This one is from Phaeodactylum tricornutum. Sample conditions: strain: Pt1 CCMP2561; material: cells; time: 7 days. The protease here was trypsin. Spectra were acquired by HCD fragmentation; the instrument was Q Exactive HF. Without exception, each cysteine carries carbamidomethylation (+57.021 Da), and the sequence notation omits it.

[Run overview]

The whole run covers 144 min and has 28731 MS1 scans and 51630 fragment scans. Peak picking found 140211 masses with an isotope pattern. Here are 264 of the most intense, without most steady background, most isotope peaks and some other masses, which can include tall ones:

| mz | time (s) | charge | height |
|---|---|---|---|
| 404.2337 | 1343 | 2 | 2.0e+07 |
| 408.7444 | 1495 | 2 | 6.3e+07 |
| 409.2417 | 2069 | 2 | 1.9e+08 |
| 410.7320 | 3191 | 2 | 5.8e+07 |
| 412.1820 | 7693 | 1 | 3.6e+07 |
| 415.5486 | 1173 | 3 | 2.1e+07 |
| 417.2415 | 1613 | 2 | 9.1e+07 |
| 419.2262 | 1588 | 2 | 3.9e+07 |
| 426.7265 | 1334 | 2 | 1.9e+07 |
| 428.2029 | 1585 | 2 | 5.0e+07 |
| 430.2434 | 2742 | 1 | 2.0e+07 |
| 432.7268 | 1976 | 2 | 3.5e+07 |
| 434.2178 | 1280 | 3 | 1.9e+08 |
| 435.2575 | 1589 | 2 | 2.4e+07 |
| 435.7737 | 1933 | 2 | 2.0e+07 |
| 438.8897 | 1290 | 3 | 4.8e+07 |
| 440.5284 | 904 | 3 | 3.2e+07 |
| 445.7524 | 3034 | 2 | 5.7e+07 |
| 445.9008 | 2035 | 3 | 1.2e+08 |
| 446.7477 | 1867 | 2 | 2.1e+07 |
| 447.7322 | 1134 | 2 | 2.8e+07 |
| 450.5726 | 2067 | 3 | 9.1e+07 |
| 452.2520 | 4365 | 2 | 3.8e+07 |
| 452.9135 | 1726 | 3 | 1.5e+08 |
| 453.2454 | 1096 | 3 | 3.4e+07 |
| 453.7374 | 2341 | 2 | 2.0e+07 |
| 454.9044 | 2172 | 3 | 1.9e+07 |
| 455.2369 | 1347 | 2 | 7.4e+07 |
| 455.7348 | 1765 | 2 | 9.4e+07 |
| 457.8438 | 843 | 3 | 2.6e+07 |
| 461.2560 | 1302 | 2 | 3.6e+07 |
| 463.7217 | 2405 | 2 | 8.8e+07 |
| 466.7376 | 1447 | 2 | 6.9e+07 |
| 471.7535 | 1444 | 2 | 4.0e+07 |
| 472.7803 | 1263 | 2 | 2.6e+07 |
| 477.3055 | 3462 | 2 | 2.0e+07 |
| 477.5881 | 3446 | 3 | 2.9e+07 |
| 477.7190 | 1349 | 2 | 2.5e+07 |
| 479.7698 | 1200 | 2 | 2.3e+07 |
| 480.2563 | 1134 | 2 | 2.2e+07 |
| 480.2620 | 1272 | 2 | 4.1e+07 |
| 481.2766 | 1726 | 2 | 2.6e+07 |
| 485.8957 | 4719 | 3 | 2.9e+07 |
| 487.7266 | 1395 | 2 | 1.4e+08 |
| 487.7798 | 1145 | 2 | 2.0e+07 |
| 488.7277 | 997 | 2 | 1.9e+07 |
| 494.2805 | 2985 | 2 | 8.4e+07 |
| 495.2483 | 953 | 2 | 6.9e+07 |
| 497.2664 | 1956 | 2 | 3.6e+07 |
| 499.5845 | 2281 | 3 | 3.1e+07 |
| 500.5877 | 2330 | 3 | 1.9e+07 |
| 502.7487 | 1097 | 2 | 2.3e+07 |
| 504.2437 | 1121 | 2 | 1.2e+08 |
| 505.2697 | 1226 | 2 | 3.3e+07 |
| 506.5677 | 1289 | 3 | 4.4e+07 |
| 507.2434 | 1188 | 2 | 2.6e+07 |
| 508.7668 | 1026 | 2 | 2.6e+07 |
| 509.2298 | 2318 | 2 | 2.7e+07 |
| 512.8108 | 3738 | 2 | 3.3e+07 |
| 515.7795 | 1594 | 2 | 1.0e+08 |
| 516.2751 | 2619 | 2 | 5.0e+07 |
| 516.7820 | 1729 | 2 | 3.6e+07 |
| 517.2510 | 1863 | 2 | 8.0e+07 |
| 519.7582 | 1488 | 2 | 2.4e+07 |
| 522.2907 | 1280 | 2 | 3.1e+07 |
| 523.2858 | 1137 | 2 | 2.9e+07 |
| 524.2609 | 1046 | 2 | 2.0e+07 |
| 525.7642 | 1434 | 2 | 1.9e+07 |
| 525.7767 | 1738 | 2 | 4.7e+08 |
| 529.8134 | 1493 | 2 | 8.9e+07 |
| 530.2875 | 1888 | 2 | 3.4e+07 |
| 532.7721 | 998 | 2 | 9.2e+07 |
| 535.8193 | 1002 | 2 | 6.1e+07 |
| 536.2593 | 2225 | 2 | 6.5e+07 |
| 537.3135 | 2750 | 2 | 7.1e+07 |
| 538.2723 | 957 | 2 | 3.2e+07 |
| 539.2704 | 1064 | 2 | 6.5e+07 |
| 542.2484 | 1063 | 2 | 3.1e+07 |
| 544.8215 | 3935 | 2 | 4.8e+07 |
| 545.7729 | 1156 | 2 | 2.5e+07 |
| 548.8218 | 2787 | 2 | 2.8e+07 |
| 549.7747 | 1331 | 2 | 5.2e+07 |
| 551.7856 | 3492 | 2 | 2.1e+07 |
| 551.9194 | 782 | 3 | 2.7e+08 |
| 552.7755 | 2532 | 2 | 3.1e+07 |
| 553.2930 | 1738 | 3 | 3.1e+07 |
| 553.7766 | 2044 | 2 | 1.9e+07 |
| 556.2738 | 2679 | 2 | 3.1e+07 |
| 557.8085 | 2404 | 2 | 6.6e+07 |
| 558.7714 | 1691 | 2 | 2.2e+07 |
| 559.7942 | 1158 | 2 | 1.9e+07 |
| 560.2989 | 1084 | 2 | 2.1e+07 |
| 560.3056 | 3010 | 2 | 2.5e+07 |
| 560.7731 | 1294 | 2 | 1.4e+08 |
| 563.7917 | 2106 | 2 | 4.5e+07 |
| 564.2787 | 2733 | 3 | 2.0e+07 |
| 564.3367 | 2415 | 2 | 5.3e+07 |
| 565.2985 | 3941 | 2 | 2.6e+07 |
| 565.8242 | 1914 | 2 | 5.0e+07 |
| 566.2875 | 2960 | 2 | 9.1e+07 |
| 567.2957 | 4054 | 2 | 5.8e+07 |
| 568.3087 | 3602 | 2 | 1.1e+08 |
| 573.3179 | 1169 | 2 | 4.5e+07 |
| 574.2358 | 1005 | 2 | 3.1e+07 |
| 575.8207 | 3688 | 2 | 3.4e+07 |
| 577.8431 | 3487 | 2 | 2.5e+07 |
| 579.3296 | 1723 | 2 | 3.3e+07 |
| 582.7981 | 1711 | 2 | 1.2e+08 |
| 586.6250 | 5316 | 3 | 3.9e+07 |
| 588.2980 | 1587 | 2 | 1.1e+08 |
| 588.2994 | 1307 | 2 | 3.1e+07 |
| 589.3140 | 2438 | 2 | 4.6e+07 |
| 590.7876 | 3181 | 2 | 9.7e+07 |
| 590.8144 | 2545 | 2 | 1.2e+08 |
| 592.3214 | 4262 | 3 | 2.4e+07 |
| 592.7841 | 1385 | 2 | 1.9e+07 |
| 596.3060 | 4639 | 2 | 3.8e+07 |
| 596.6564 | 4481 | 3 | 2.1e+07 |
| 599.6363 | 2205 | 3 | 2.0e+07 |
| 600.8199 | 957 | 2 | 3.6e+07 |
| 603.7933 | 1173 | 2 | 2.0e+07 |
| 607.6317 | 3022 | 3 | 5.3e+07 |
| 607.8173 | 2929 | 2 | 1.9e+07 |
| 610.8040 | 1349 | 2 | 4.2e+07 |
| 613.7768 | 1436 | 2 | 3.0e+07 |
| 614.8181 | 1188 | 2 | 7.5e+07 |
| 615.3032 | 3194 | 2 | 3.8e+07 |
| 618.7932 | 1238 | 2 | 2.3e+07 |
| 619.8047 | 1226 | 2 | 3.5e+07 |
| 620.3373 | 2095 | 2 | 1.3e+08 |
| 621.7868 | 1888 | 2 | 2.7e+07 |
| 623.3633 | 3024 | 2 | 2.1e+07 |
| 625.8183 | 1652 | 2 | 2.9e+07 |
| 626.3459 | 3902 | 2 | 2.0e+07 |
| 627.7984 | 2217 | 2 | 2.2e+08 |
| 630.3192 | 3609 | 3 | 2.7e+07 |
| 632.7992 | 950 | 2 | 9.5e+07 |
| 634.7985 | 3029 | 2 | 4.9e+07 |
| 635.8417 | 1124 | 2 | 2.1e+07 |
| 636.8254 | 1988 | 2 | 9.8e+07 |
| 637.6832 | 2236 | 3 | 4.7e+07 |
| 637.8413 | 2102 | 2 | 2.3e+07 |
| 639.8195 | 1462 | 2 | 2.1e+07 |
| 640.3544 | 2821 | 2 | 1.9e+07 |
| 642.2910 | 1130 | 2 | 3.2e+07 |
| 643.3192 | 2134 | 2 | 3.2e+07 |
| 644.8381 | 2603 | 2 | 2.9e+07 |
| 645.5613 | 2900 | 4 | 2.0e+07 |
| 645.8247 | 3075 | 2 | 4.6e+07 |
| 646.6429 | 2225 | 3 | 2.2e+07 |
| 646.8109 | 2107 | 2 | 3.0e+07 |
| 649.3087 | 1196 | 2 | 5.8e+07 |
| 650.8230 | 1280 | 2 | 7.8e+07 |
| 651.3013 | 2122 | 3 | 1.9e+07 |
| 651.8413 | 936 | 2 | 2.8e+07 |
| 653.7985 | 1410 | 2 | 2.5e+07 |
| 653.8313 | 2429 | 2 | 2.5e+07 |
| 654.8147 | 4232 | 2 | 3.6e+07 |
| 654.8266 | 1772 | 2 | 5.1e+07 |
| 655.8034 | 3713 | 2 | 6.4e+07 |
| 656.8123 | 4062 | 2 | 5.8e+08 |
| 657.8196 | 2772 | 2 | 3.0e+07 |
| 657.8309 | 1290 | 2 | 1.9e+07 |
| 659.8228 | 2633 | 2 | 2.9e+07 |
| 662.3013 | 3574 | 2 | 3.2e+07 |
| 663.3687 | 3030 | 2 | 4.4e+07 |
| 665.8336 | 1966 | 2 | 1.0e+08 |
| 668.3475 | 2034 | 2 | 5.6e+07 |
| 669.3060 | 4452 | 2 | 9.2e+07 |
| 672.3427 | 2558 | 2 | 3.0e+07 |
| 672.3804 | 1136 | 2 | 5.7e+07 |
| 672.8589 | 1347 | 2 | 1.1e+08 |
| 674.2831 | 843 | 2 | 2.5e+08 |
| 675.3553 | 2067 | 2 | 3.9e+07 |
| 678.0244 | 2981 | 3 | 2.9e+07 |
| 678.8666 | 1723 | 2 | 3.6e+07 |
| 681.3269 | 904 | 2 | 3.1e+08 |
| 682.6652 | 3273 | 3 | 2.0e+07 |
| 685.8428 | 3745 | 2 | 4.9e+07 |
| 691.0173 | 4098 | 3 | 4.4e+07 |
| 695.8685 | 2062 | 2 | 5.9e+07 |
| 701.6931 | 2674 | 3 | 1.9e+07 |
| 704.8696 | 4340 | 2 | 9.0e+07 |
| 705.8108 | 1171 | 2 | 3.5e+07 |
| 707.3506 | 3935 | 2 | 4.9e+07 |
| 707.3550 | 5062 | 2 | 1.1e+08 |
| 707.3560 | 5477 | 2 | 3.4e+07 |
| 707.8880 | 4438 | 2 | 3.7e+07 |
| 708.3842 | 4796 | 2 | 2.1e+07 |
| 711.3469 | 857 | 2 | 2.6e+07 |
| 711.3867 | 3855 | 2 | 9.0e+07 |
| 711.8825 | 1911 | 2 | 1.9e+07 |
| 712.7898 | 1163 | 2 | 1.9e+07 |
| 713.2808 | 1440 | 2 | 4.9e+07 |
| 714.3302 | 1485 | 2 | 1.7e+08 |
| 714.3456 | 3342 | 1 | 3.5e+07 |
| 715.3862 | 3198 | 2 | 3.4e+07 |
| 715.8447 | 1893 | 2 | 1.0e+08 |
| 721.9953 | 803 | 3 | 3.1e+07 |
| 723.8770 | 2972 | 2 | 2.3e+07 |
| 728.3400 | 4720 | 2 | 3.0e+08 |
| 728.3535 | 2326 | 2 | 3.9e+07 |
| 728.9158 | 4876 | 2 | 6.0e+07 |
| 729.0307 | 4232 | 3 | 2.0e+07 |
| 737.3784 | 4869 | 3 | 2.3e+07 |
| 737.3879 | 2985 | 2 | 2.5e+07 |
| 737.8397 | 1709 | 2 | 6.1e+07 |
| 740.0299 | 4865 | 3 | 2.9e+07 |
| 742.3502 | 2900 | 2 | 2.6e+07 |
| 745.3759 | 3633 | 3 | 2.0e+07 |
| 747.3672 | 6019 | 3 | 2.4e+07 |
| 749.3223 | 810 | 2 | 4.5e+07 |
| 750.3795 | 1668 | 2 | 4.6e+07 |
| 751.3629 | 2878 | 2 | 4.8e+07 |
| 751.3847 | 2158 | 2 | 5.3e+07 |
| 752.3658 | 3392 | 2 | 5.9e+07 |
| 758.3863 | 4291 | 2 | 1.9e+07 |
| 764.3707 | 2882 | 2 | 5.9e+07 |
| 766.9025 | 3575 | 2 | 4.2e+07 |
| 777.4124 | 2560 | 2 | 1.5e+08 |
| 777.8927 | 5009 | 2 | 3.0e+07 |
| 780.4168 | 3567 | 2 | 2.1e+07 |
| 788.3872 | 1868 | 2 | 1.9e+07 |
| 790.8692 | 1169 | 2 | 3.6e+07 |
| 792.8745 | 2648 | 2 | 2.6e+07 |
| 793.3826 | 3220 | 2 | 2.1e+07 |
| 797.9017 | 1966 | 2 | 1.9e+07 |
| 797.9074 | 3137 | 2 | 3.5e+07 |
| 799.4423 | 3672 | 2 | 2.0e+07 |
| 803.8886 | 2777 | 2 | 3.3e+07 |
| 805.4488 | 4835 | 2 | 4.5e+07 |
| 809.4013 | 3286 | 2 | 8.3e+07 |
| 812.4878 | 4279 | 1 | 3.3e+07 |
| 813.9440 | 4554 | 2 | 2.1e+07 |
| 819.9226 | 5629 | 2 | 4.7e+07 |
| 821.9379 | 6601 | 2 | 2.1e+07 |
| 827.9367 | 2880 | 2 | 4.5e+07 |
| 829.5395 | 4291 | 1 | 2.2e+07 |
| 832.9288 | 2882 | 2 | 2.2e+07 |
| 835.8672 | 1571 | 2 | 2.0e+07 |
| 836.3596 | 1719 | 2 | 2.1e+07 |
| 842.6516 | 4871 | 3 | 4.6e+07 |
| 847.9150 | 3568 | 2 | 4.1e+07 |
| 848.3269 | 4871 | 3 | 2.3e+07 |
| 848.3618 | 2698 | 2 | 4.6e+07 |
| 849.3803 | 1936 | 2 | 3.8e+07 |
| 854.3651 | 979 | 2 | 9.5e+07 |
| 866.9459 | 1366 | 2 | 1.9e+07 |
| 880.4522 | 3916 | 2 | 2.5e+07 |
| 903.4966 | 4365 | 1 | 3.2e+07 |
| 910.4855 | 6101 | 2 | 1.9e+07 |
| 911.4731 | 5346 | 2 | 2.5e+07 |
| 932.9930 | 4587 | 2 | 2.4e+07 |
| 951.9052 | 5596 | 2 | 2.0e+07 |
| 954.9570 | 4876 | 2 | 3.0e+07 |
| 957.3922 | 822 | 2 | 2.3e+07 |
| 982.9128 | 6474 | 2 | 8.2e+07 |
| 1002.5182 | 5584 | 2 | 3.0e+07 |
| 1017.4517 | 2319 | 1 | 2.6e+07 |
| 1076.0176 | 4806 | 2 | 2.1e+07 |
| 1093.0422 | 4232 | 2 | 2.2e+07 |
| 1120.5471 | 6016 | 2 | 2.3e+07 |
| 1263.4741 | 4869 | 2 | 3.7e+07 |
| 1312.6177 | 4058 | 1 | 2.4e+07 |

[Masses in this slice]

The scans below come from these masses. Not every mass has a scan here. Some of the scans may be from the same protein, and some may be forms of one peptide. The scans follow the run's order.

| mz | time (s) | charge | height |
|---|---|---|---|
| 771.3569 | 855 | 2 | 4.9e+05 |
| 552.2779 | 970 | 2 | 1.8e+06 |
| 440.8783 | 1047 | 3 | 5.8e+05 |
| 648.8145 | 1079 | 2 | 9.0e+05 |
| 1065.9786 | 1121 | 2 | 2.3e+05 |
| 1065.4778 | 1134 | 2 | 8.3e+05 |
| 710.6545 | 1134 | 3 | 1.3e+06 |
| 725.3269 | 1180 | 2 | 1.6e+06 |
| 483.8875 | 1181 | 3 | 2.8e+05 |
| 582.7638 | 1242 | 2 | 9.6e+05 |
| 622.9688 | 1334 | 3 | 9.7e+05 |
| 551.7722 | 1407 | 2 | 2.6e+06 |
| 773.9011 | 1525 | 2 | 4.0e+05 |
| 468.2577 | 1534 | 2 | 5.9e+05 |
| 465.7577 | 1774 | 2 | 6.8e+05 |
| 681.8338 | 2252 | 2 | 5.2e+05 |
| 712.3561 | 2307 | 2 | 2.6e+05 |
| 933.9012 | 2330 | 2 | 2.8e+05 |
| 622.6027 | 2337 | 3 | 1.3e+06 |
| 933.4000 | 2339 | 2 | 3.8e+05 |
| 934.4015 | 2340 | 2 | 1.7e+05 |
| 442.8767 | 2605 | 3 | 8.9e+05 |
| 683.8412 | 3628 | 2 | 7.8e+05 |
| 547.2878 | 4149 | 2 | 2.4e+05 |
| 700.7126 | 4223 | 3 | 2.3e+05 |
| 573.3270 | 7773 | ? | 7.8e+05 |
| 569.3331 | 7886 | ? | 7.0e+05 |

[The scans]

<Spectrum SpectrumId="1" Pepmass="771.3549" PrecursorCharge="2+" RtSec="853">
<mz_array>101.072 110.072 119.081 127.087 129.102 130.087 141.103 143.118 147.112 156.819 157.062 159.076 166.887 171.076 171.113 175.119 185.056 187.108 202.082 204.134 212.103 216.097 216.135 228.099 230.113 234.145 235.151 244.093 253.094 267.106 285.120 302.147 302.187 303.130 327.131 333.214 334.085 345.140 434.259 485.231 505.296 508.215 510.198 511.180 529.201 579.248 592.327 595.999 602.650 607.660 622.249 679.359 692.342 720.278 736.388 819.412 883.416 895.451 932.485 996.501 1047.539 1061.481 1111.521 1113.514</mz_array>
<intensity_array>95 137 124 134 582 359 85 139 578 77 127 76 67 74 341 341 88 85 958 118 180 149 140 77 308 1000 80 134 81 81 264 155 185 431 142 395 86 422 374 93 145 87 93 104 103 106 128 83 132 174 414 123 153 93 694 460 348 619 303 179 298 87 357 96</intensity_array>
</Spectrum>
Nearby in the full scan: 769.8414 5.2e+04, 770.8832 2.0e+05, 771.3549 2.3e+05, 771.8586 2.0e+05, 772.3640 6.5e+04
Ion assignments: 147.112 = y1, 234.145 = y2, 333.214 = y3, 434.259 = y4, 505.296 = y5, 592.327 = y6, 679.359 = y7, 736.388 = y8, 883.416 = y9, 996.501 = y10, 1111.521 = y11, 202.082 = b2, 303.130 = b3, 129.102 = y1-H2O, 130.087 = y1-NH3, 216.135 = y2-H2O, 185.056 = b2-NH3, 285.120 = b3-H2O, 159.076 = internal SA, 187.108 = internal VS, 212.103 = internal TQ-H2O, 216.097 = internal NT, 230.113 = internal TQ, 244.093 = internal QD, 327.131 = internal TQD-H2O, 345.140 = internal TQD, 101.072 = imm Q
Top candidate: SNTQDLM[+15.9949]GSSATVSK
Estimated confidence: very likely, 90%
Protein: Uncharacterized protein (PTTT1_LOCUS39432, A0A8J9X589)

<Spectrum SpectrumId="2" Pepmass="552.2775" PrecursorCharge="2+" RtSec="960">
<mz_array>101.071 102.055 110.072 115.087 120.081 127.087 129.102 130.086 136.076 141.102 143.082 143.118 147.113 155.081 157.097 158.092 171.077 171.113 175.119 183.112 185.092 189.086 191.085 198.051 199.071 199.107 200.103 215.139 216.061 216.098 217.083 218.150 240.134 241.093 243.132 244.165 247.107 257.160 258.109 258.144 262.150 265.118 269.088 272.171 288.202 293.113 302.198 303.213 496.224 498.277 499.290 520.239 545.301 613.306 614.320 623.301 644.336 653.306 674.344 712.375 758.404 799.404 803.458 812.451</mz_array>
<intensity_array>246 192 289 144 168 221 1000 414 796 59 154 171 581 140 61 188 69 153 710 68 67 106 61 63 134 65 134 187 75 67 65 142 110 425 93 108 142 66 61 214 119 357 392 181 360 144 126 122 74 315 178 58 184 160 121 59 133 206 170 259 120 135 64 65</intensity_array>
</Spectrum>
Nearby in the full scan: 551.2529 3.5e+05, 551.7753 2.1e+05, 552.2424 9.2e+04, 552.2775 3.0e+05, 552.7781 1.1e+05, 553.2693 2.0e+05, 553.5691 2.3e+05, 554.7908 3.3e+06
Ion assignments: 175.119 = y1, 262.150 = y2, 498.277 = y4, 613.306 = y5, 712.375 = y6, 293.113 = b2, 158.092 = y1-NH3, 102.055 = a1, 265.118 = a2, 110.072 = imm H, 136.076 = imm Y
Top candidate: EYVVDHVSR
Estimated confidence: near certain, 99%
Protein: ATP-grasp domain-containing protein (PHATRDRAFT_37283, B7G2N1)

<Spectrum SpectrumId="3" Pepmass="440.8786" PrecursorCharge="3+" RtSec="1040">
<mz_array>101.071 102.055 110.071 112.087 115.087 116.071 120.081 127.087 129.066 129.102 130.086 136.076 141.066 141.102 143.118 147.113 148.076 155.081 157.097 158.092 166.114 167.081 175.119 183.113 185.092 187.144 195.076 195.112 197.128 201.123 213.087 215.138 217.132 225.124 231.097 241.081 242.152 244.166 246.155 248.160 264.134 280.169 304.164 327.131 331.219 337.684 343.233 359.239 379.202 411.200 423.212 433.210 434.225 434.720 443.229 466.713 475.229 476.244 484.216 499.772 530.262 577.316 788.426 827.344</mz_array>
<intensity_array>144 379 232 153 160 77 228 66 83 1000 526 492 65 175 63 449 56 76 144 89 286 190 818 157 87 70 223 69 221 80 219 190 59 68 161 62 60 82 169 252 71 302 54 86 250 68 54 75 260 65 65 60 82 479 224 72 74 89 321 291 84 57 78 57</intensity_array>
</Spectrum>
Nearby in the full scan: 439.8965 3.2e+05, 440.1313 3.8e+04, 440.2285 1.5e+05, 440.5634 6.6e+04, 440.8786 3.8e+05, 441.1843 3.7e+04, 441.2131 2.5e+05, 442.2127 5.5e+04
Ion assignments: 175.119 = y1, 331.219 = y2, 166.114 = y2^2, 280.169 = y4^2, 337.684 = y5^2, 411.200 = y6^2, 475.229 = y7^2, 158.092 = y1-NH3, 379.202 = y6-CH4SO^2, 443.229 = y7-CH4SO^2, 466.713 = y7-NH3^2, 241.081 = b2-H2O, 102.055 = a1, 231.097 = a2, 101.071 = imm Q, 112.087 = imm R-NH3
Top candidate: EEIQM[+15.9949]DLDRR
Estimated confidence: near certain, 99%
Protein: Chorismate synthase (PTTT1_LOCUS28382, A0A8J9X4I6)

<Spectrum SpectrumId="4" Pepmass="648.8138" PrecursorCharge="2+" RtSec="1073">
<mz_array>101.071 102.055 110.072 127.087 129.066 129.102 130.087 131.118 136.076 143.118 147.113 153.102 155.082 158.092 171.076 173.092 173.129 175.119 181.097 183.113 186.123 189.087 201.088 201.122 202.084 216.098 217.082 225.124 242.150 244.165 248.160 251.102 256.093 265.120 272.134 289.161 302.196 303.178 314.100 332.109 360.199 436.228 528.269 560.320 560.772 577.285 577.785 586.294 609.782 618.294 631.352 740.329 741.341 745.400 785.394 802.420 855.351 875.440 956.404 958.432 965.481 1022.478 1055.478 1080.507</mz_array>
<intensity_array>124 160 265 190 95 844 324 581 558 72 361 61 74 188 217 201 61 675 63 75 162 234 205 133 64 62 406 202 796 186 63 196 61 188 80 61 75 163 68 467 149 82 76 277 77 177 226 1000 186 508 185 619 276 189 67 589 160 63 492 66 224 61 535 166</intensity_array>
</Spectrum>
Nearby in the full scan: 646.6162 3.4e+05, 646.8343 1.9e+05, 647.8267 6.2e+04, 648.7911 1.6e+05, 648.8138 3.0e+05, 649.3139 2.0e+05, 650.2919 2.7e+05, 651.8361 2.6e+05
Ion assignments: 175.119 = y1, 740.329 = y7, 855.351 = y8, 956.404 = y9, 1055.478 = y10, 242.150 = b2, 158.092 = y1-NH3, 225.124 = b2-NH3, 741.341 = b8-NH3, 202.084 = internal GGS, 101.071 = imm Q, 136.076 = imm Y
Top candidate: LQVTDGGSYNSR
Estimated confidence: very likely, 90%
Protein: Uncharacterized protein (PTTT1_LOCUS39432, A0A8J9X589)

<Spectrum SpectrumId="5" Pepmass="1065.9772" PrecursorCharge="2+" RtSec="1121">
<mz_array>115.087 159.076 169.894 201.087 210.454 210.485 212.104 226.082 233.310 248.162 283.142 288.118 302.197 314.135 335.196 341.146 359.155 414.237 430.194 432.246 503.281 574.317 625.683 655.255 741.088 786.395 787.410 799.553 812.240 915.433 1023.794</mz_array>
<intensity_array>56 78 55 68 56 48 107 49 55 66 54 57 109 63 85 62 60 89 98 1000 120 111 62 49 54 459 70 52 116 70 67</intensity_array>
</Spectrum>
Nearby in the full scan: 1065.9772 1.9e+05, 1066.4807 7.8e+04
Ion assignments: 248.162 = y2, 335.196 = y3, 432.246 = y4, 503.281 = y5, 574.317 = y6, 786.395 = y8, 915.433 = y9, 430.194 = b5, 414.237 = y4-H2O, 212.104 = b3-H2O, 283.142 = b4-H2O, 115.087 = a2, 159.076 = internal AS, 201.087 = internal AE, 288.118 = internal SAE, 341.146 = internal NEP, 359.155 = internal ASAE
Top candidate: AASAEIEENEGNEPDAAPSTK selected as M+1
Estimated confidence: very likely, 85%
Protein: HMG box domain-containing protein (PHATRDRAFT_50336, B7GDS2)

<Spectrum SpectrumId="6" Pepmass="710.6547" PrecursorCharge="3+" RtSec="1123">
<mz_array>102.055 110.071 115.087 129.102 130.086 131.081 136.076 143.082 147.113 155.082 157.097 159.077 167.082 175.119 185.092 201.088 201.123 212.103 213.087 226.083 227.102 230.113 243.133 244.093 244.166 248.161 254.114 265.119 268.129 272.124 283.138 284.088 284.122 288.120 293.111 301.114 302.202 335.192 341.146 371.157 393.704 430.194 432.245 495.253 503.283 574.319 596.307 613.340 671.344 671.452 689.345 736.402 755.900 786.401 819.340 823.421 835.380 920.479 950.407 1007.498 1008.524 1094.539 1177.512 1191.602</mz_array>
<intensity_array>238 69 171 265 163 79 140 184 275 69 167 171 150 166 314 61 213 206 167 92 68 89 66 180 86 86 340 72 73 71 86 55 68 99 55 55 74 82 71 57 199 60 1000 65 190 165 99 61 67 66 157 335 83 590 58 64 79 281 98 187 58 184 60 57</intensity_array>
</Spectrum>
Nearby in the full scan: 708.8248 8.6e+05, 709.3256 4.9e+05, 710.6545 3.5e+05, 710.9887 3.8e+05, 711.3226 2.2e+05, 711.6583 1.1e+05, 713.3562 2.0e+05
Ion assignments: 147.113 = y1, 248.161 = y2, 335.192 = y3, 432.245 = y4, 503.283 = y5, 574.319 = y6, 689.345 = y7, 786.401 = y8, 393.704 = y8^2, 143.082 = b2, 230.113 = b3, 430.194 = b5, 129.102 = y1-H2O, 130.086 = y1-NH3, 212.103 = b3-H2O, 283.138 = b4-H2O, 115.087 = a2, 284.122 = internal PDA, 288.120 = internal SAE, 301.114 = internal NEG, 341.146 = internal NEP, 102.055 = imm E
Top candidate: AASAEIEENEGNEPDAAPSTK
Estimated confidence: near certain, 99%
Protein: HMG box domain-containing protein (PHATRDRAFT_50336, B7GDS2)

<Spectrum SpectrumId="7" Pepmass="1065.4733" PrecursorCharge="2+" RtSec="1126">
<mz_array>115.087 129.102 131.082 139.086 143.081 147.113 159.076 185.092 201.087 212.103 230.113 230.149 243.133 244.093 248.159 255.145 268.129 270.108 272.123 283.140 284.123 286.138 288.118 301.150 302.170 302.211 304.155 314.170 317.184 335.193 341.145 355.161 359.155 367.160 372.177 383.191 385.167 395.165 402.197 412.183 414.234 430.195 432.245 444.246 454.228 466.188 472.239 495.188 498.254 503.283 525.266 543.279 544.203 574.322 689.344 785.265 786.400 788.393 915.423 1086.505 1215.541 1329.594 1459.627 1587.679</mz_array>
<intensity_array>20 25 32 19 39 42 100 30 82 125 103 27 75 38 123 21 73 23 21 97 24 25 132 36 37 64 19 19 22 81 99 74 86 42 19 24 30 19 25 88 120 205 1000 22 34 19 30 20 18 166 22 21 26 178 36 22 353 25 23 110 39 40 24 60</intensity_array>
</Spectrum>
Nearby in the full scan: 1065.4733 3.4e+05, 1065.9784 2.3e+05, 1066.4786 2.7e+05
Same neutral mass as scan 6, at another charge and at about the same time. The peaks in common include scan 6's y1, y2, y3, y4, y5, y6, y7 and y8.
Ion assignments: 147.113 = y1, 248.159 = y2, 335.193 = y3, 432.245 = y4, 503.283 = y5, 574.322 = y6, 689.344 = y7, 786.400 = y8, 1086.505 = y11, 1215.541 = y12, 1329.594 = y13, 1587.679 = y15, 143.081 = b2, 230.113 = b3, 301.150 = b4, 430.195 = b5, 543.279 = b6, 129.102 = y1-H2O, 230.149 = y2-H2O, 317.184 = y3-H2O, 414.234 = y4-H2O, 212.103 = b3-H2O, 283.140 = b4-H2O, 412.183 = b5-H2O, 525.266 = b6-H2O, 115.087 = a2, 402.197 = a5, 131.082 = internal AS-CO, 159.076 = internal AS, 185.092 = internal PS, 201.087 = internal AE, 243.133 = internal EI, 244.093 = internal EN, 268.129 = internal PST-H2O, 270.108 = internal SAE-H2O, 284.123 = internal PDA, 286.138 = internal PST, 288.118 = internal SAE, 314.170 = internal AEI, 341.145 = internal NEP, 355.161 = internal PDAA, 359.155 = internal ASAE, 372.177 = internal EIE
Top candidate: AASAEIEENEGNEPDAAPSTK
Estimated confidence: near certain, 99%
Protein: HMG box domain-containing protein (PHATRDRAFT_50336, B7GDS2)

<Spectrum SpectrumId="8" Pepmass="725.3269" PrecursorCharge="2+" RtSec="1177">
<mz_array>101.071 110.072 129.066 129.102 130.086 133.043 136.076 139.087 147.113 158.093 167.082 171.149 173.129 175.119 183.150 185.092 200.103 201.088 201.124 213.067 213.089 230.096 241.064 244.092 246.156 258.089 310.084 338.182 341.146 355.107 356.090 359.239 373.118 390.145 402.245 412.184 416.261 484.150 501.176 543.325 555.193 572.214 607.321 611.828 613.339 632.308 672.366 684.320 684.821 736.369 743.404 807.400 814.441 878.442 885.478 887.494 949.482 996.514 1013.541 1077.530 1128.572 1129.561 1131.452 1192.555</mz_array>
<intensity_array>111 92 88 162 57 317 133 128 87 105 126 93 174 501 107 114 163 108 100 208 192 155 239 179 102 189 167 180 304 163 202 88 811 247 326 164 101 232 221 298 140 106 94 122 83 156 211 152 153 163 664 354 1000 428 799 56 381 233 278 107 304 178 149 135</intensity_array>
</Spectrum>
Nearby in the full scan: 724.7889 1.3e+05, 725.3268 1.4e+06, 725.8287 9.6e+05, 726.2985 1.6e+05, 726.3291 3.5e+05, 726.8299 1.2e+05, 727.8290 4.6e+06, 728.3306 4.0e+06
Ion assignments: 175.119 = y1, 246.156 = y2, 359.239 = y3, 607.321 = y5, 736.369 = y6, 807.400 = y7, 878.442 = y8, 949.482 = y9, 1077.530 = y10, 1192.555 = y11, 258.089 = b2, 373.118 = b3, 501.176 = b4, 572.214 = b5, 158.093 = y1-NH3, 543.325 = y5-CH4SO, 672.366 = y6-CH4SO, 743.404 = y7-CH4SO, 814.441 = y8-CH4SO, 885.478 = y9-CH4SO, 1013.541 = y10-CH4SO, 1128.572 = y11-CH4SO, 355.107 = b3-H2O, 484.150 = b4-NH3, 555.193 = b5-NH3, 133.043 = a1, 230.096 = a2, 341.146 = internal PDQ, 412.184 = internal PDQA, 101.071 = imm Q
Top candidate: CPDQAAAETM[+15.9949]LAR
Estimated confidence: near certain, 99%
Protein: Chorismate synthase (PTTT1_LOCUS28382, A0A8J9X4I6)

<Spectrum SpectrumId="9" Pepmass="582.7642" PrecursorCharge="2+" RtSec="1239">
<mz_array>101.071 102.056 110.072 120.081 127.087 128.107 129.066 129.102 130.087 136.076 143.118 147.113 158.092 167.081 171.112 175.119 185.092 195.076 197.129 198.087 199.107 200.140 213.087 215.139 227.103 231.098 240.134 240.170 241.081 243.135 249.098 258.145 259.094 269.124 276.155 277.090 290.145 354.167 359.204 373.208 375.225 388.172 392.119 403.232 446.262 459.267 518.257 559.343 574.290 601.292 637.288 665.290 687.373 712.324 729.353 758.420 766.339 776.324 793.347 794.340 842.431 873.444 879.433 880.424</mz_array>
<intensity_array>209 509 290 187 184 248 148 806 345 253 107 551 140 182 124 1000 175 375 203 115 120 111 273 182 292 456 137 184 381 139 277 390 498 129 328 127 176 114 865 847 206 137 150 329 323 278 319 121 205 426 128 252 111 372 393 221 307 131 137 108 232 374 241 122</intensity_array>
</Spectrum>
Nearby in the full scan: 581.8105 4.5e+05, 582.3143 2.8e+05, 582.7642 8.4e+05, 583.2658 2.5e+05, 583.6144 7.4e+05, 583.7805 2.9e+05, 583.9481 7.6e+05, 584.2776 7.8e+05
Ion assignments: 175.119 = y1, 290.145 = y2, 403.232 = y3, 518.257 = y4, 665.290 = y5, 793.347 = y6, 259.094 = b2, 158.092 = y1-NH3, 601.292 = y5-CH4SO, 729.353 = y6-CH4SO, 776.324 = y6-NH3, 388.172 = y6-H2O^2, 842.431 = y7-CH4SO, 241.081 = b2-H2O, 354.167 = b3-H2O, 102.056 = a1, 231.098 = a2, 101.071 = imm Q
Top candidate: EEIQM[+15.9949]DLDR
Estimated confidence: near certain, 99%
Protein: Chorismate synthase (PTTT1_LOCUS28382, A0A8J9X4I6)

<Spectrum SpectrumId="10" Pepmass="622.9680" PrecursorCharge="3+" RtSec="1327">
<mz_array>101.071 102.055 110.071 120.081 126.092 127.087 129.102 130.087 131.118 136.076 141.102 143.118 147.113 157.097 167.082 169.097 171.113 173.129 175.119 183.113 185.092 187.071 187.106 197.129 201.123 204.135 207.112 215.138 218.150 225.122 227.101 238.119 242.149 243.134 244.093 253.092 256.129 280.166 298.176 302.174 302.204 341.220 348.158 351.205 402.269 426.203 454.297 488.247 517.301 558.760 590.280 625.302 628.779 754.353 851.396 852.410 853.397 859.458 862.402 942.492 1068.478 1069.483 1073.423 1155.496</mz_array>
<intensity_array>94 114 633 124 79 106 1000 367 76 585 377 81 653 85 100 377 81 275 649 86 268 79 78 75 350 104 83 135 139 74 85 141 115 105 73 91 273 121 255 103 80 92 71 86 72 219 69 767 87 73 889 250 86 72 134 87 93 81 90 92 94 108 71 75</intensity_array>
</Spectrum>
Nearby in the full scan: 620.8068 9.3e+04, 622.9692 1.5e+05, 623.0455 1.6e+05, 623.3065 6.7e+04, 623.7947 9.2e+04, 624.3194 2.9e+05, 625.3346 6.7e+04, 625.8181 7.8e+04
Ion assignments: 175.119 = y1, 488.247 = y4, 625.302 = y5, 853.397 = y7, 1068.478 = y10, 1155.496 = y11, 628.779 = y12^2, 169.097 = b2, 256.129 = b3, 238.119 = b3-H2O, 351.205 = b4-H2O, 141.102 = a2, 280.166 = internal PSL-H2O, 298.176 = internal PSL, 102.055 = imm E, 110.071 = imm H, 1069.483 = y10 iso1
Top candidate: APSLLETSGSANNHPTDR
Estimated confidence: near certain, 99%
Protein: Uncharacterized protein (PTTT1_LOCUS39432, A0A8J9X589)

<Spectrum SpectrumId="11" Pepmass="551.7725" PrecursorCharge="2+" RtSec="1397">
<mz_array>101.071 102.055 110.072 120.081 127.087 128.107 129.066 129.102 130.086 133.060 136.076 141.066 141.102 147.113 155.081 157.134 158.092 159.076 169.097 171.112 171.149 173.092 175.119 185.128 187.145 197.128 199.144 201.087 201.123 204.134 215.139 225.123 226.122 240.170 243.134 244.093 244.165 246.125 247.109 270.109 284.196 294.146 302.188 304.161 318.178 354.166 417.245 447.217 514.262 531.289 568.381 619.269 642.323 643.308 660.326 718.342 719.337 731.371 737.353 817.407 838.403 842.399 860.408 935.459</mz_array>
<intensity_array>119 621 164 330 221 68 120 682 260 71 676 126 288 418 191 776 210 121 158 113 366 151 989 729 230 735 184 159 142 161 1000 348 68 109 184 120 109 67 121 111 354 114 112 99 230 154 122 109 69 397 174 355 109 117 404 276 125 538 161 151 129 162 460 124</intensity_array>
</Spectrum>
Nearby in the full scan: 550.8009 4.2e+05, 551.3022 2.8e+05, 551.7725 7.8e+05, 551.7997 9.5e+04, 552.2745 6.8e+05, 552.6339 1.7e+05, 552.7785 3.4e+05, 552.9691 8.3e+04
Ion assignments: 175.119 = y1, 304.161 = y2, 417.245 = y3, 531.289 = y4, 660.326 = y5, 731.371 = y6, 860.408 = y7, 243.134 = b2, 158.092 = y1-NH3, 514.262 = y4-NH3, 642.323 = y5-H2O, 643.308 = y5-NH3, 842.399 = y7-H2O, 225.123 = b2-H2O, 354.166 = b3-H2O, 102.055 = a1, 215.139 = a2
Top candidate: ELEAENLER
Estimated confidence: near certain, 99%
Protein: HMG box domain-containing protein (PHATRDRAFT_50336, B7GDS2)
Probably mixed in: AIVVVGDENGK, 2+, precursor 550.80. Ions: 147.113 = y1, 185.128 = b2, 204.134 = y2, 284.196 = b3, 318.178 = y3, 447.217 = y4, 619.269 = y6, 817.407 = y8

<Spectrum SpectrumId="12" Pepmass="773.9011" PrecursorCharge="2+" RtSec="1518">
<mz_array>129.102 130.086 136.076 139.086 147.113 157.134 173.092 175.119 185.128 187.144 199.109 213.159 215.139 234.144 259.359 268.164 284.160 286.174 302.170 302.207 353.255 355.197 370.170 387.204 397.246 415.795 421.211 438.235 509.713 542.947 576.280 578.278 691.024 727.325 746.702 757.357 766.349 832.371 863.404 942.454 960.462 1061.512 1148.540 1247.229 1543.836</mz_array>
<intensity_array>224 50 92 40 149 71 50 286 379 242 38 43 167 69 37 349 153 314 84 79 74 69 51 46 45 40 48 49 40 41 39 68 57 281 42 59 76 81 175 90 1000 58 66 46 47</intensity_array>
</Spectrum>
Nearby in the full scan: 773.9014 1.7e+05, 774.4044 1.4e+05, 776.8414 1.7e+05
Ion assignments: 147.113 = y1, 234.144 = y2, 578.278 = y6, 766.349 = y8, 863.404 = y9, 960.462 = y10, 1061.512 = y11, 1148.540 = y12, 185.128 = b2, 286.174 = b3, 129.102 = y1-H2O, 130.086 = y1-NH3, 942.454 = y10-H2O, 268.164 = b3-H2O, 157.134 = a2, 173.092 = internal AT, 187.144 = internal TL-CO, 215.139 = internal TL, 284.160 = internal TLS-H2O, 302.170 = internal TLS
Top candidate: LATLSTPPSTTGADSK
Estimated confidence: near certain, 99%
Protein: Uncharacterized protein (PTTT1_LOCUS39432, A0A8J9X589)

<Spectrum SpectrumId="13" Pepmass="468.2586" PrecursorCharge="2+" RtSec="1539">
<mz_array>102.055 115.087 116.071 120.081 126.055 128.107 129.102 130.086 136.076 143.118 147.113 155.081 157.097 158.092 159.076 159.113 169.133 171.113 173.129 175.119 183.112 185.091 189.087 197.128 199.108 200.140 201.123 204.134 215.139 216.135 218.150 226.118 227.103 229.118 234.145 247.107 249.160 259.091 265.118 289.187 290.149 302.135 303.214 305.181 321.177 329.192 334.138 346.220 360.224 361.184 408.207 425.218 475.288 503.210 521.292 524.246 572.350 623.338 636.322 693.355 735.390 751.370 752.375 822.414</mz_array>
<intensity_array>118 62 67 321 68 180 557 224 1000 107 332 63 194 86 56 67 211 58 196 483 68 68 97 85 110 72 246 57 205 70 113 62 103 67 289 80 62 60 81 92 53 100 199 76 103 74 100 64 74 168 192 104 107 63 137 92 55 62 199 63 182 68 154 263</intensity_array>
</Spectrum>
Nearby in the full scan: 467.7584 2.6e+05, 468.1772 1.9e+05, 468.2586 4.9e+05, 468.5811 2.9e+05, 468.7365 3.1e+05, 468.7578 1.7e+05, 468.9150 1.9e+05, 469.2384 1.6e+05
Ion assignments: 147.113 = y1, 234.145 = y2, 321.177 = y3, 408.207 = y4, 521.292 = y5, 636.322 = y6, 735.390 = y7, 822.414 = y8, 201.123 = b2, 129.102 = y1-H2O, 130.086 = y1-NH3, 216.135 = y2-H2O, 183.112 = b2-H2O, 173.129 = a2, 302.135 = internal SVD
Top candidate: ISVDLSSSK
Estimated confidence: very likely, 90%
Protein: Uncharacterized protein (PTTT1_LOCUS39432, A0A8J9X589)

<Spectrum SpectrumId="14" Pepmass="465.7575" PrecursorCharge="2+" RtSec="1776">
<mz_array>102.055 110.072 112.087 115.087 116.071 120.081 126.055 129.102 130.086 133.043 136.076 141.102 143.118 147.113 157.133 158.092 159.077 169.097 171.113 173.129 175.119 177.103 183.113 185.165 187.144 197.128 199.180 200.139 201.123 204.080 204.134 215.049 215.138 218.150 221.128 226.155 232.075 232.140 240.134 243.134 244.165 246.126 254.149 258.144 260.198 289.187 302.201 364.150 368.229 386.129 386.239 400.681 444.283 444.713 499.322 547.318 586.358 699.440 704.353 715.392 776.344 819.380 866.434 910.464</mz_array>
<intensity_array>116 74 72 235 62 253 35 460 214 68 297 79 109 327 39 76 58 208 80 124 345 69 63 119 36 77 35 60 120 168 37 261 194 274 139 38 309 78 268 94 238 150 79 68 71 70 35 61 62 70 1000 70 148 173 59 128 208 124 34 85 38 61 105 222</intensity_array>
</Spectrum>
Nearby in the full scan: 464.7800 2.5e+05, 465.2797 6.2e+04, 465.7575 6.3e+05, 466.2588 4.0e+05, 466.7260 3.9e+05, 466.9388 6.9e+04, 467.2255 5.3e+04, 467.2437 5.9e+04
Ion assignments: 147.113 = y1, 218.150 = y2, 289.187 = y3, 386.239 = y4, 499.322 = y5, 586.358 = y6, 699.440 = y7, 232.075 = b2, 129.102 = y1-H2O, 130.086 = y1-NH3, 200.139 = y2-H2O, 201.123 = y2-NH3, 368.229 = y4-H2O, 204.080 = a2, 240.134 = internal PAA, 133.043 = imm C(cam)
Top candidate: ACLSIPAAK
Estimated confidence: near certain, 99%
Protein: Chorismate synthase (PTTT1_LOCUS28382, A0A8J9X4I6)

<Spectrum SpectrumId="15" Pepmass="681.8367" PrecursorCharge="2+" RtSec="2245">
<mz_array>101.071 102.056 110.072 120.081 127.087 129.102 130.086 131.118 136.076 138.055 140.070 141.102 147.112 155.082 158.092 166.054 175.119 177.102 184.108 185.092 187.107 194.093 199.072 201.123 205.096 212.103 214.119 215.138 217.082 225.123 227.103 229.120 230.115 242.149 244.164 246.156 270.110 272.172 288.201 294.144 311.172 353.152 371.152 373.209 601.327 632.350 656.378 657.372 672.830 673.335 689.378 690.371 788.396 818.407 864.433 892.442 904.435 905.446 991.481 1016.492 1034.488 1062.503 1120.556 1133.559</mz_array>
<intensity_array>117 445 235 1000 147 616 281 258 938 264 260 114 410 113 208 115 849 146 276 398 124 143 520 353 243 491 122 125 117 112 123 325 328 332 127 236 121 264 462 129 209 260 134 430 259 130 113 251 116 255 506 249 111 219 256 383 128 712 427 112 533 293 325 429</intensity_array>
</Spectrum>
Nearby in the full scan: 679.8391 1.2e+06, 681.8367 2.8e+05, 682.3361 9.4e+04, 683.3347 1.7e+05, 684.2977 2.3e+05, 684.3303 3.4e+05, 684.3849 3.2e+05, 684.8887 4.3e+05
Ion assignments: 175.119 = y1, 246.156 = y2, 632.350 = y5, 689.378 = y6, 818.407 = y7, 905.446 = y8, 1034.488 = y9, 1133.559 = y10, 230.115 = b2, 158.092 = y1-NH3, 1016.492 = y9-H2O, 212.103 = b2-H2O, 311.172 = b3-H2O, 101.071 = a1, 672.830 = precursor-H2O^2, 102.056 = imm E
Top candidate: QTVESEGSWIAR
Estimated confidence: near certain, 99%
Protein: Uncharacterized protein (PTTT1_LOCUS39432, A0A8J9X589)

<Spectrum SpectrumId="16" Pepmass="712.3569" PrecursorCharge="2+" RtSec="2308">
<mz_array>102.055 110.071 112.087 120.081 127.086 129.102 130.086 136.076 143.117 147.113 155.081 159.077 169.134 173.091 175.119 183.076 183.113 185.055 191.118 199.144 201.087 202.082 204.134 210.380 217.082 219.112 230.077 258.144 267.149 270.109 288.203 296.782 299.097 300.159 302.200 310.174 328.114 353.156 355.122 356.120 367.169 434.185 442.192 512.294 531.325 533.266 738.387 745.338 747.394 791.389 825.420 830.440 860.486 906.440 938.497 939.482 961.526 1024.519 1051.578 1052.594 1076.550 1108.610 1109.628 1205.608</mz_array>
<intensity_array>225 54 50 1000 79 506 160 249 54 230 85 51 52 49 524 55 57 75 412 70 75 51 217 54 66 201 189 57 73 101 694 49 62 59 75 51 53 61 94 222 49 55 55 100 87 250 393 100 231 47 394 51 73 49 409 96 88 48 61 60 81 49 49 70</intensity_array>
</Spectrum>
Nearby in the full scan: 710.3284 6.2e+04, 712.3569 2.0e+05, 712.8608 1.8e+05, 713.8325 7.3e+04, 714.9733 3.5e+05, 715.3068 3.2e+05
Ion assignments: 175.119 = y1, 288.203 = y2, 531.325 = y4, 747.394 = y6, 860.486 = y7, 961.526 = y8, 1076.550 = y9, 1205.608 = y10, 219.112 = b2, 191.118 = a2, 102.055 = imm E, 112.087 = imm R-NH3, 120.081 = imm F
Top candidate: AFEDTLTDKDLR
Estimated confidence: near certain, 99%
Protein: Uncharacterized protein (PTTT1_LOCUS39432, A0A8J9X589)

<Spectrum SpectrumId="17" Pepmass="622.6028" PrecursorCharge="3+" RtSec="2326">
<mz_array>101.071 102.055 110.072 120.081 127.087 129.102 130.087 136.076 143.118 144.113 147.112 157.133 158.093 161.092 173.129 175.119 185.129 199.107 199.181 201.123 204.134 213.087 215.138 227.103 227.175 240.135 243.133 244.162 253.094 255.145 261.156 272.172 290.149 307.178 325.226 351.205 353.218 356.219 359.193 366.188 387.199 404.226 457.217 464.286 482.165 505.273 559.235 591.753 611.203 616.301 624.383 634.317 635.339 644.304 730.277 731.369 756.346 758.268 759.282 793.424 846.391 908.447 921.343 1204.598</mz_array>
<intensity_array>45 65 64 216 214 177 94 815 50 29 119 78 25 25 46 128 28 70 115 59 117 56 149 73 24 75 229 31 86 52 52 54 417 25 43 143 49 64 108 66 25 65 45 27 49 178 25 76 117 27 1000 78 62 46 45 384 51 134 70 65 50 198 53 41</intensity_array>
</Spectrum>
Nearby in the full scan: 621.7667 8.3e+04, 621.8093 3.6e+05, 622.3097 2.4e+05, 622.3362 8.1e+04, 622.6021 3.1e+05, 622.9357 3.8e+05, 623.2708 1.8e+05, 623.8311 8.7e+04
Ion assignments: 175.119 = y1, 404.226 = y4, 505.273 = y5, 634.317 = y6, 731.369 = y7, 366.188 = y7^2, 846.391 = y8, 253.094 = b2, 482.165 = b4, 611.203 = b5, 758.268 = b6, 921.343 = b7, 158.093 = y1-NH3, 387.199 = y4-NH3, 616.301 = y6-H2O, 730.277 = a6, 102.055 = imm E, 110.072 = imm H, 120.081 = imm F, 136.076 = imm Y
Top candidate: DHNDEFYVDPETGATR
Estimated confidence: near certain, 99%
Protein: Chorismate synthase (PTTT1_LOCUS28382, A0A8J9X4I6)

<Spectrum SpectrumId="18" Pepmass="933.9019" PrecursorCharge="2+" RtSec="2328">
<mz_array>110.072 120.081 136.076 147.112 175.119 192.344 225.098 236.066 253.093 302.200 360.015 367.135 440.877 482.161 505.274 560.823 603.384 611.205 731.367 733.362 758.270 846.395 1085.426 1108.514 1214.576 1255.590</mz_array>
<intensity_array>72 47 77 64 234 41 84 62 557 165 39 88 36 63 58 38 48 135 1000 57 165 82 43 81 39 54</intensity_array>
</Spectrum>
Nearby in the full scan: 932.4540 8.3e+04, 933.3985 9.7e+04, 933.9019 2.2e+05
Ion assignments: 175.119 = y1, 505.274 = y5, 731.367 = y7, 846.395 = y8, 1108.514 = y10, 1255.590 = y11, 253.093 = b2, 367.135 = b3, 482.161 = b4, 611.205 = b5, 758.270 = b6, 225.098 = a2, 110.072 = imm H, 120.081 = imm F, 136.076 = imm Y
Top candidate: DHNDEFYVDPETGATR selected as M+1
Estimated confidence: near certain, 99%
Protein: Chorismate synthase (PTTT1_LOCUS28382, A0A8J9X4I6)

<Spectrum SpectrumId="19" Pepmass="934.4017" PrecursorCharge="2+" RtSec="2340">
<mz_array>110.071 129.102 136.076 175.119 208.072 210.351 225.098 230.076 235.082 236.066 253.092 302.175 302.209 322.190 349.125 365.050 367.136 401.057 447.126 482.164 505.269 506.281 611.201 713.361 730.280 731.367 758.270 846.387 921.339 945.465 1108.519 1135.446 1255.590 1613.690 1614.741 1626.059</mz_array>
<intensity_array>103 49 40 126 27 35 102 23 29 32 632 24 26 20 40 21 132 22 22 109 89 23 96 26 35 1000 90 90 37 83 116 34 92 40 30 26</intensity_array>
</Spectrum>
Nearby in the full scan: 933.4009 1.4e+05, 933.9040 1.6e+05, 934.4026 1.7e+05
Ion assignments: 175.119 = y1, 505.269 = y5, 731.367 = y7, 846.387 = y8, 945.465 = y9, 1108.519 = y10, 1255.590 = y11, 1613.690 = y14, 253.092 = b2, 367.136 = b3, 482.164 = b4, 611.201 = b5, 758.270 = b6, 921.339 = b7, 1135.446 = b9, 713.361 = y7-H2O, 235.082 = b2-H2O, 349.125 = b3-H2O, 225.098 = a2, 730.280 = a6, 230.076 = internal ND, 110.071 = imm H, 136.076 = imm Y
Top candidate: DHNDEFYVDPETGATR selected as M+2
Estimated confidence: near certain, 99%
Protein: Chorismate synthase (PTTT1_LOCUS28382, A0A8J9X4I6)

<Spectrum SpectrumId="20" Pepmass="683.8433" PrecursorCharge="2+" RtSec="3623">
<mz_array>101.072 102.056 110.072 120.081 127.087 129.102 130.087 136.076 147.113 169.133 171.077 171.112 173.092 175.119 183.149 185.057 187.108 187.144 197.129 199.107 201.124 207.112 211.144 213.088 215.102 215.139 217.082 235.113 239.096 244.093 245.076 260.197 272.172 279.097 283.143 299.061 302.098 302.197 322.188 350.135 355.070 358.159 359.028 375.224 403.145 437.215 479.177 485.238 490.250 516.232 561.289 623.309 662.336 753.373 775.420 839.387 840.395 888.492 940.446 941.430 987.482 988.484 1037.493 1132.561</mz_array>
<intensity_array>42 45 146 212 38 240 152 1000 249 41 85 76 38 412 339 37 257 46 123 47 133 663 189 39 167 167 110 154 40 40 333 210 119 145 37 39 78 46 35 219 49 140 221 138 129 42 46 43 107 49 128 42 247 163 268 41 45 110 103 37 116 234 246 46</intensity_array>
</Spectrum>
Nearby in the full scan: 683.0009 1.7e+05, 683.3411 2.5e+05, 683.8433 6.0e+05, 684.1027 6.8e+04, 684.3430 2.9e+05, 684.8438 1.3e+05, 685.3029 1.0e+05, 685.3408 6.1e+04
Ion assignments: 147.113 = y1, 260.197 = y2, 375.224 = y3, 490.250 = y4, 561.289 = y5, 662.336 = y6, 775.420 = y7, 350.135 = b3, 479.177 = b4, 129.102 = y1-H2O, 130.087 = y1-NH3, 207.112 = a2, 302.098 = internal ADD, 358.159 = internal DEI, 403.145 = internal TADD, 102.056 = imm E, 136.076 = imm Y
Top candidate: AYDEILTADDLK
Estimated confidence: near certain, 99%
Protein: Uncharacterized protein (PTTT1_LOCUS39432, A0A8J9X589)

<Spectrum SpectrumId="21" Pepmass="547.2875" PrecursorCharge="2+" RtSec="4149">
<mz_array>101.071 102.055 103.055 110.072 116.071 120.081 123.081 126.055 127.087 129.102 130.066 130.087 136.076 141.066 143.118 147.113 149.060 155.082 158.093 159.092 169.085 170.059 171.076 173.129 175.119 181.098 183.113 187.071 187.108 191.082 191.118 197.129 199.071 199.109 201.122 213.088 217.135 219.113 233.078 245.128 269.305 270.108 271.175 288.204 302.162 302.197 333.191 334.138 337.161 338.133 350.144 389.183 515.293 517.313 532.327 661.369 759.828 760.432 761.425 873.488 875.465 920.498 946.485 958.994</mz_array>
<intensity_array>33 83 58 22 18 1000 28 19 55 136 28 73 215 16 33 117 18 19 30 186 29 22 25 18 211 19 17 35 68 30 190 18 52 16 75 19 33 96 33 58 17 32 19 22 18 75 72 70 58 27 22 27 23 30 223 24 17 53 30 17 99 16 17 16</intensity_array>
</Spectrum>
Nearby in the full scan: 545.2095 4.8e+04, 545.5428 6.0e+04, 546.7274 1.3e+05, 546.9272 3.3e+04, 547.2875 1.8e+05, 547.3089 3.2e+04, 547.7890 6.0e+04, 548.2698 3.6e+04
Ion assignments: 175.119 = y1, 288.204 = y2, 532.327 = y4, 661.369 = y5, 760.432 = y6, 875.465 = y7, 946.485 = y8, 219.113 = b2, 334.138 = b3, 158.093 = y1-NH3, 271.175 = y2-NH3, 515.293 = y4-NH3, 191.118 = a2, 187.071 = internal AD, 217.135 = internal PF-CO, 245.128 = internal PF, 102.055 = imm E, 120.081 = imm F
Top candidate: FADVEPFLR
Estimated confidence: near certain, 99%
Protein: ATP-grasp domain-containing protein (PHATRDRAFT_37283, B7G2N1)

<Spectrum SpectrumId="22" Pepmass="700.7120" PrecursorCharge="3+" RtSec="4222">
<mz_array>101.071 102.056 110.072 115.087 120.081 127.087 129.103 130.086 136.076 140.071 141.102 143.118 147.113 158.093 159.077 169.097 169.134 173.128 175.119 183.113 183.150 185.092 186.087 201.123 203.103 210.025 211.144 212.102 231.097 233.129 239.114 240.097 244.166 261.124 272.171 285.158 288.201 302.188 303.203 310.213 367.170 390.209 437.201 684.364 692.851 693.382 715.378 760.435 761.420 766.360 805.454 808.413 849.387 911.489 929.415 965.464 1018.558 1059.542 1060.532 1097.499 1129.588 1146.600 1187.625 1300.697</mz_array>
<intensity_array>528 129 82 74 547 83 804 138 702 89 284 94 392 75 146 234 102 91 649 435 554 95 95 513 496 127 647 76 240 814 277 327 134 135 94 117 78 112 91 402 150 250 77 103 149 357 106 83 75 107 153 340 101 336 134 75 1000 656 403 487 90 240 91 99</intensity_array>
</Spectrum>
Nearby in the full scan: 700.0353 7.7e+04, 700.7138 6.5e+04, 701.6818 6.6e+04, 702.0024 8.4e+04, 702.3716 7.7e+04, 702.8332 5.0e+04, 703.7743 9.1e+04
Ion assignments: 147.113 = y1, 303.203 = y3, 849.387 = y9, 1059.542 = y11, 1187.625 = y12, 1300.697 = y13, 805.454 = y16^2, 231.097 = b2, 129.103 = y1-H2O, 130.086 = y1-NH3, 761.420 = b14-NH3^2, 203.103 = a2, 102.056 = imm E, 136.076 = imm Y
Top candidate: TEPYPLVLKPIESAGSDGVK
Estimated confidence: very likely, 90%
Protein: ATP-grasp domain-containing protein (PHATRDRAFT_37283, B7G2N1)

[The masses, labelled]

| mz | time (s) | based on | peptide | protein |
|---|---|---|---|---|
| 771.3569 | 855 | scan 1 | SNTQDLM[+15.9949]GSSATVSK | Uncharacterized protein (A0A8J9X589) |
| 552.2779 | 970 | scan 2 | EYVVDHVSR | ATP-grasp domain-containing protein (B7G2N1) |
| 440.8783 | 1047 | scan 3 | EEIQM[+15.9949]DLDRR | Chorismate synthase (A0A8J9X4I6) |
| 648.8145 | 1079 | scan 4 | LQVTDGGSYNSR | Uncharacterized protein (A0A8J9X589) |
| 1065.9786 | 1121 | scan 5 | AASAEIEENEGNEPDAAPSTK selected as M+1 | HMG box domain-containing protein (B7GDS2) |
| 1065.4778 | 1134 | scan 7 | AASAEIEENEGNEPDAAPSTK | HMG box domain-containing protein (B7GDS2) |
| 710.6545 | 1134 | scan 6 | AASAEIEENEGNEPDAAPSTK | HMG box domain-containing protein (B7GDS2) |
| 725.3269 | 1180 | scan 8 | CPDQAAAETM[+15.9949]LAR | Chorismate synthase (A0A8J9X4I6) |
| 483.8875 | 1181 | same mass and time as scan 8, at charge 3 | CPDQAAAETM[+15.9949]LAR | Chorismate synthase (A0A8J9X4I6) |
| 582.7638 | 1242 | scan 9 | EEIQM[+15.9949]DLDR | Chorismate synthase (A0A8J9X4I6) |
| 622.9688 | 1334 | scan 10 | APSLLETSGSANNHPTDR | Uncharacterized protein (A0A8J9X589) |
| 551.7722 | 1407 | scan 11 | ELEAENLER | HMG box domain-containing protein (B7GDS2) |
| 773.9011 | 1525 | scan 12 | LATLSTPPSTTGADSK | Uncharacterized protein (A0A8J9X589) |
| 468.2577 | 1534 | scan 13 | ISVDLSSSK | Uncharacterized protein (A0A8J9X589) |
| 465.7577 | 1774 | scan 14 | ACLSIPAAK | Chorismate synthase (A0A8J9X4I6) |
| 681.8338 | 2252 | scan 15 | QTVESEGSWIAR | Uncharacterized protein (A0A8J9X589) |
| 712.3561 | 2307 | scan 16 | AFEDTLTDKDLR | Uncharacterized protein (A0A8J9X589) |
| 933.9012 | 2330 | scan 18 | DHNDEFYVDPETGATR selected as M+1 | Chorismate synthase (A0A8J9X4I6) |
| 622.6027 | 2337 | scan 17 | DHNDEFYVDPETGATR | Chorismate synthase (A0A8J9X4I6) |
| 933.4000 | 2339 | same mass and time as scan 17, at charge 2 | DHNDEFYVDPETGATR | Chorismate synthase (A0A8J9X4I6) |
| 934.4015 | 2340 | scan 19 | DHNDEFYVDPETGATR selected as M+2 | Chorismate synthase (A0A8J9X4I6) |
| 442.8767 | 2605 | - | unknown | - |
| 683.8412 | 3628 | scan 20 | AYDEILTADDLK | Uncharacterized protein (A0A8J9X589) |
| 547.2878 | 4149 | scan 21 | FADVEPFLR | ATP-grasp domain-containing protein (B7G2N1) |
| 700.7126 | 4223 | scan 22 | TEPYPLVLKPIESAGSDGVK | ATP-grasp domain-containing protein (B7G2N1) |
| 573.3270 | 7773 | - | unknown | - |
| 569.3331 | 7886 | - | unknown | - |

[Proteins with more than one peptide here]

- Scans 1, 4, 10, 12, 13, 15, 16 and 20: 8 peptides of Uncharacterized protein (PTTT1_LOCUS39432, A0A8J9X589). These scans cover residues 72-83, 204-221, 273-287, 305-320, 362-370, 402-413, 488-499 and 552-563 of its 679 residues.
- Scans 2, 21 and 22: 3 peptides of ATP-grasp domain-containing protein (PHATRDRAFT_37283, B7G2N1). These scans cover residues 249-268, 307-315 and 718-726 of its 1033 residues.
- Scans 3, 8, 9, 14, 17, 18 and 19: 5 peptides of Chorismate synthase (PTTT1_LOCUS28382, A0A8J9X4I6). These scans cover residues 63-72, 211-223, 264-272 and 289-304 of its 339 residues.
- Scans 5, 6, 7 and 11: 2 peptides of HMG box domain-containing protein (PHATRDRAFT_50336, B7GDS2). These scans cover residues 76-96 and 114-122 of its 342 residues.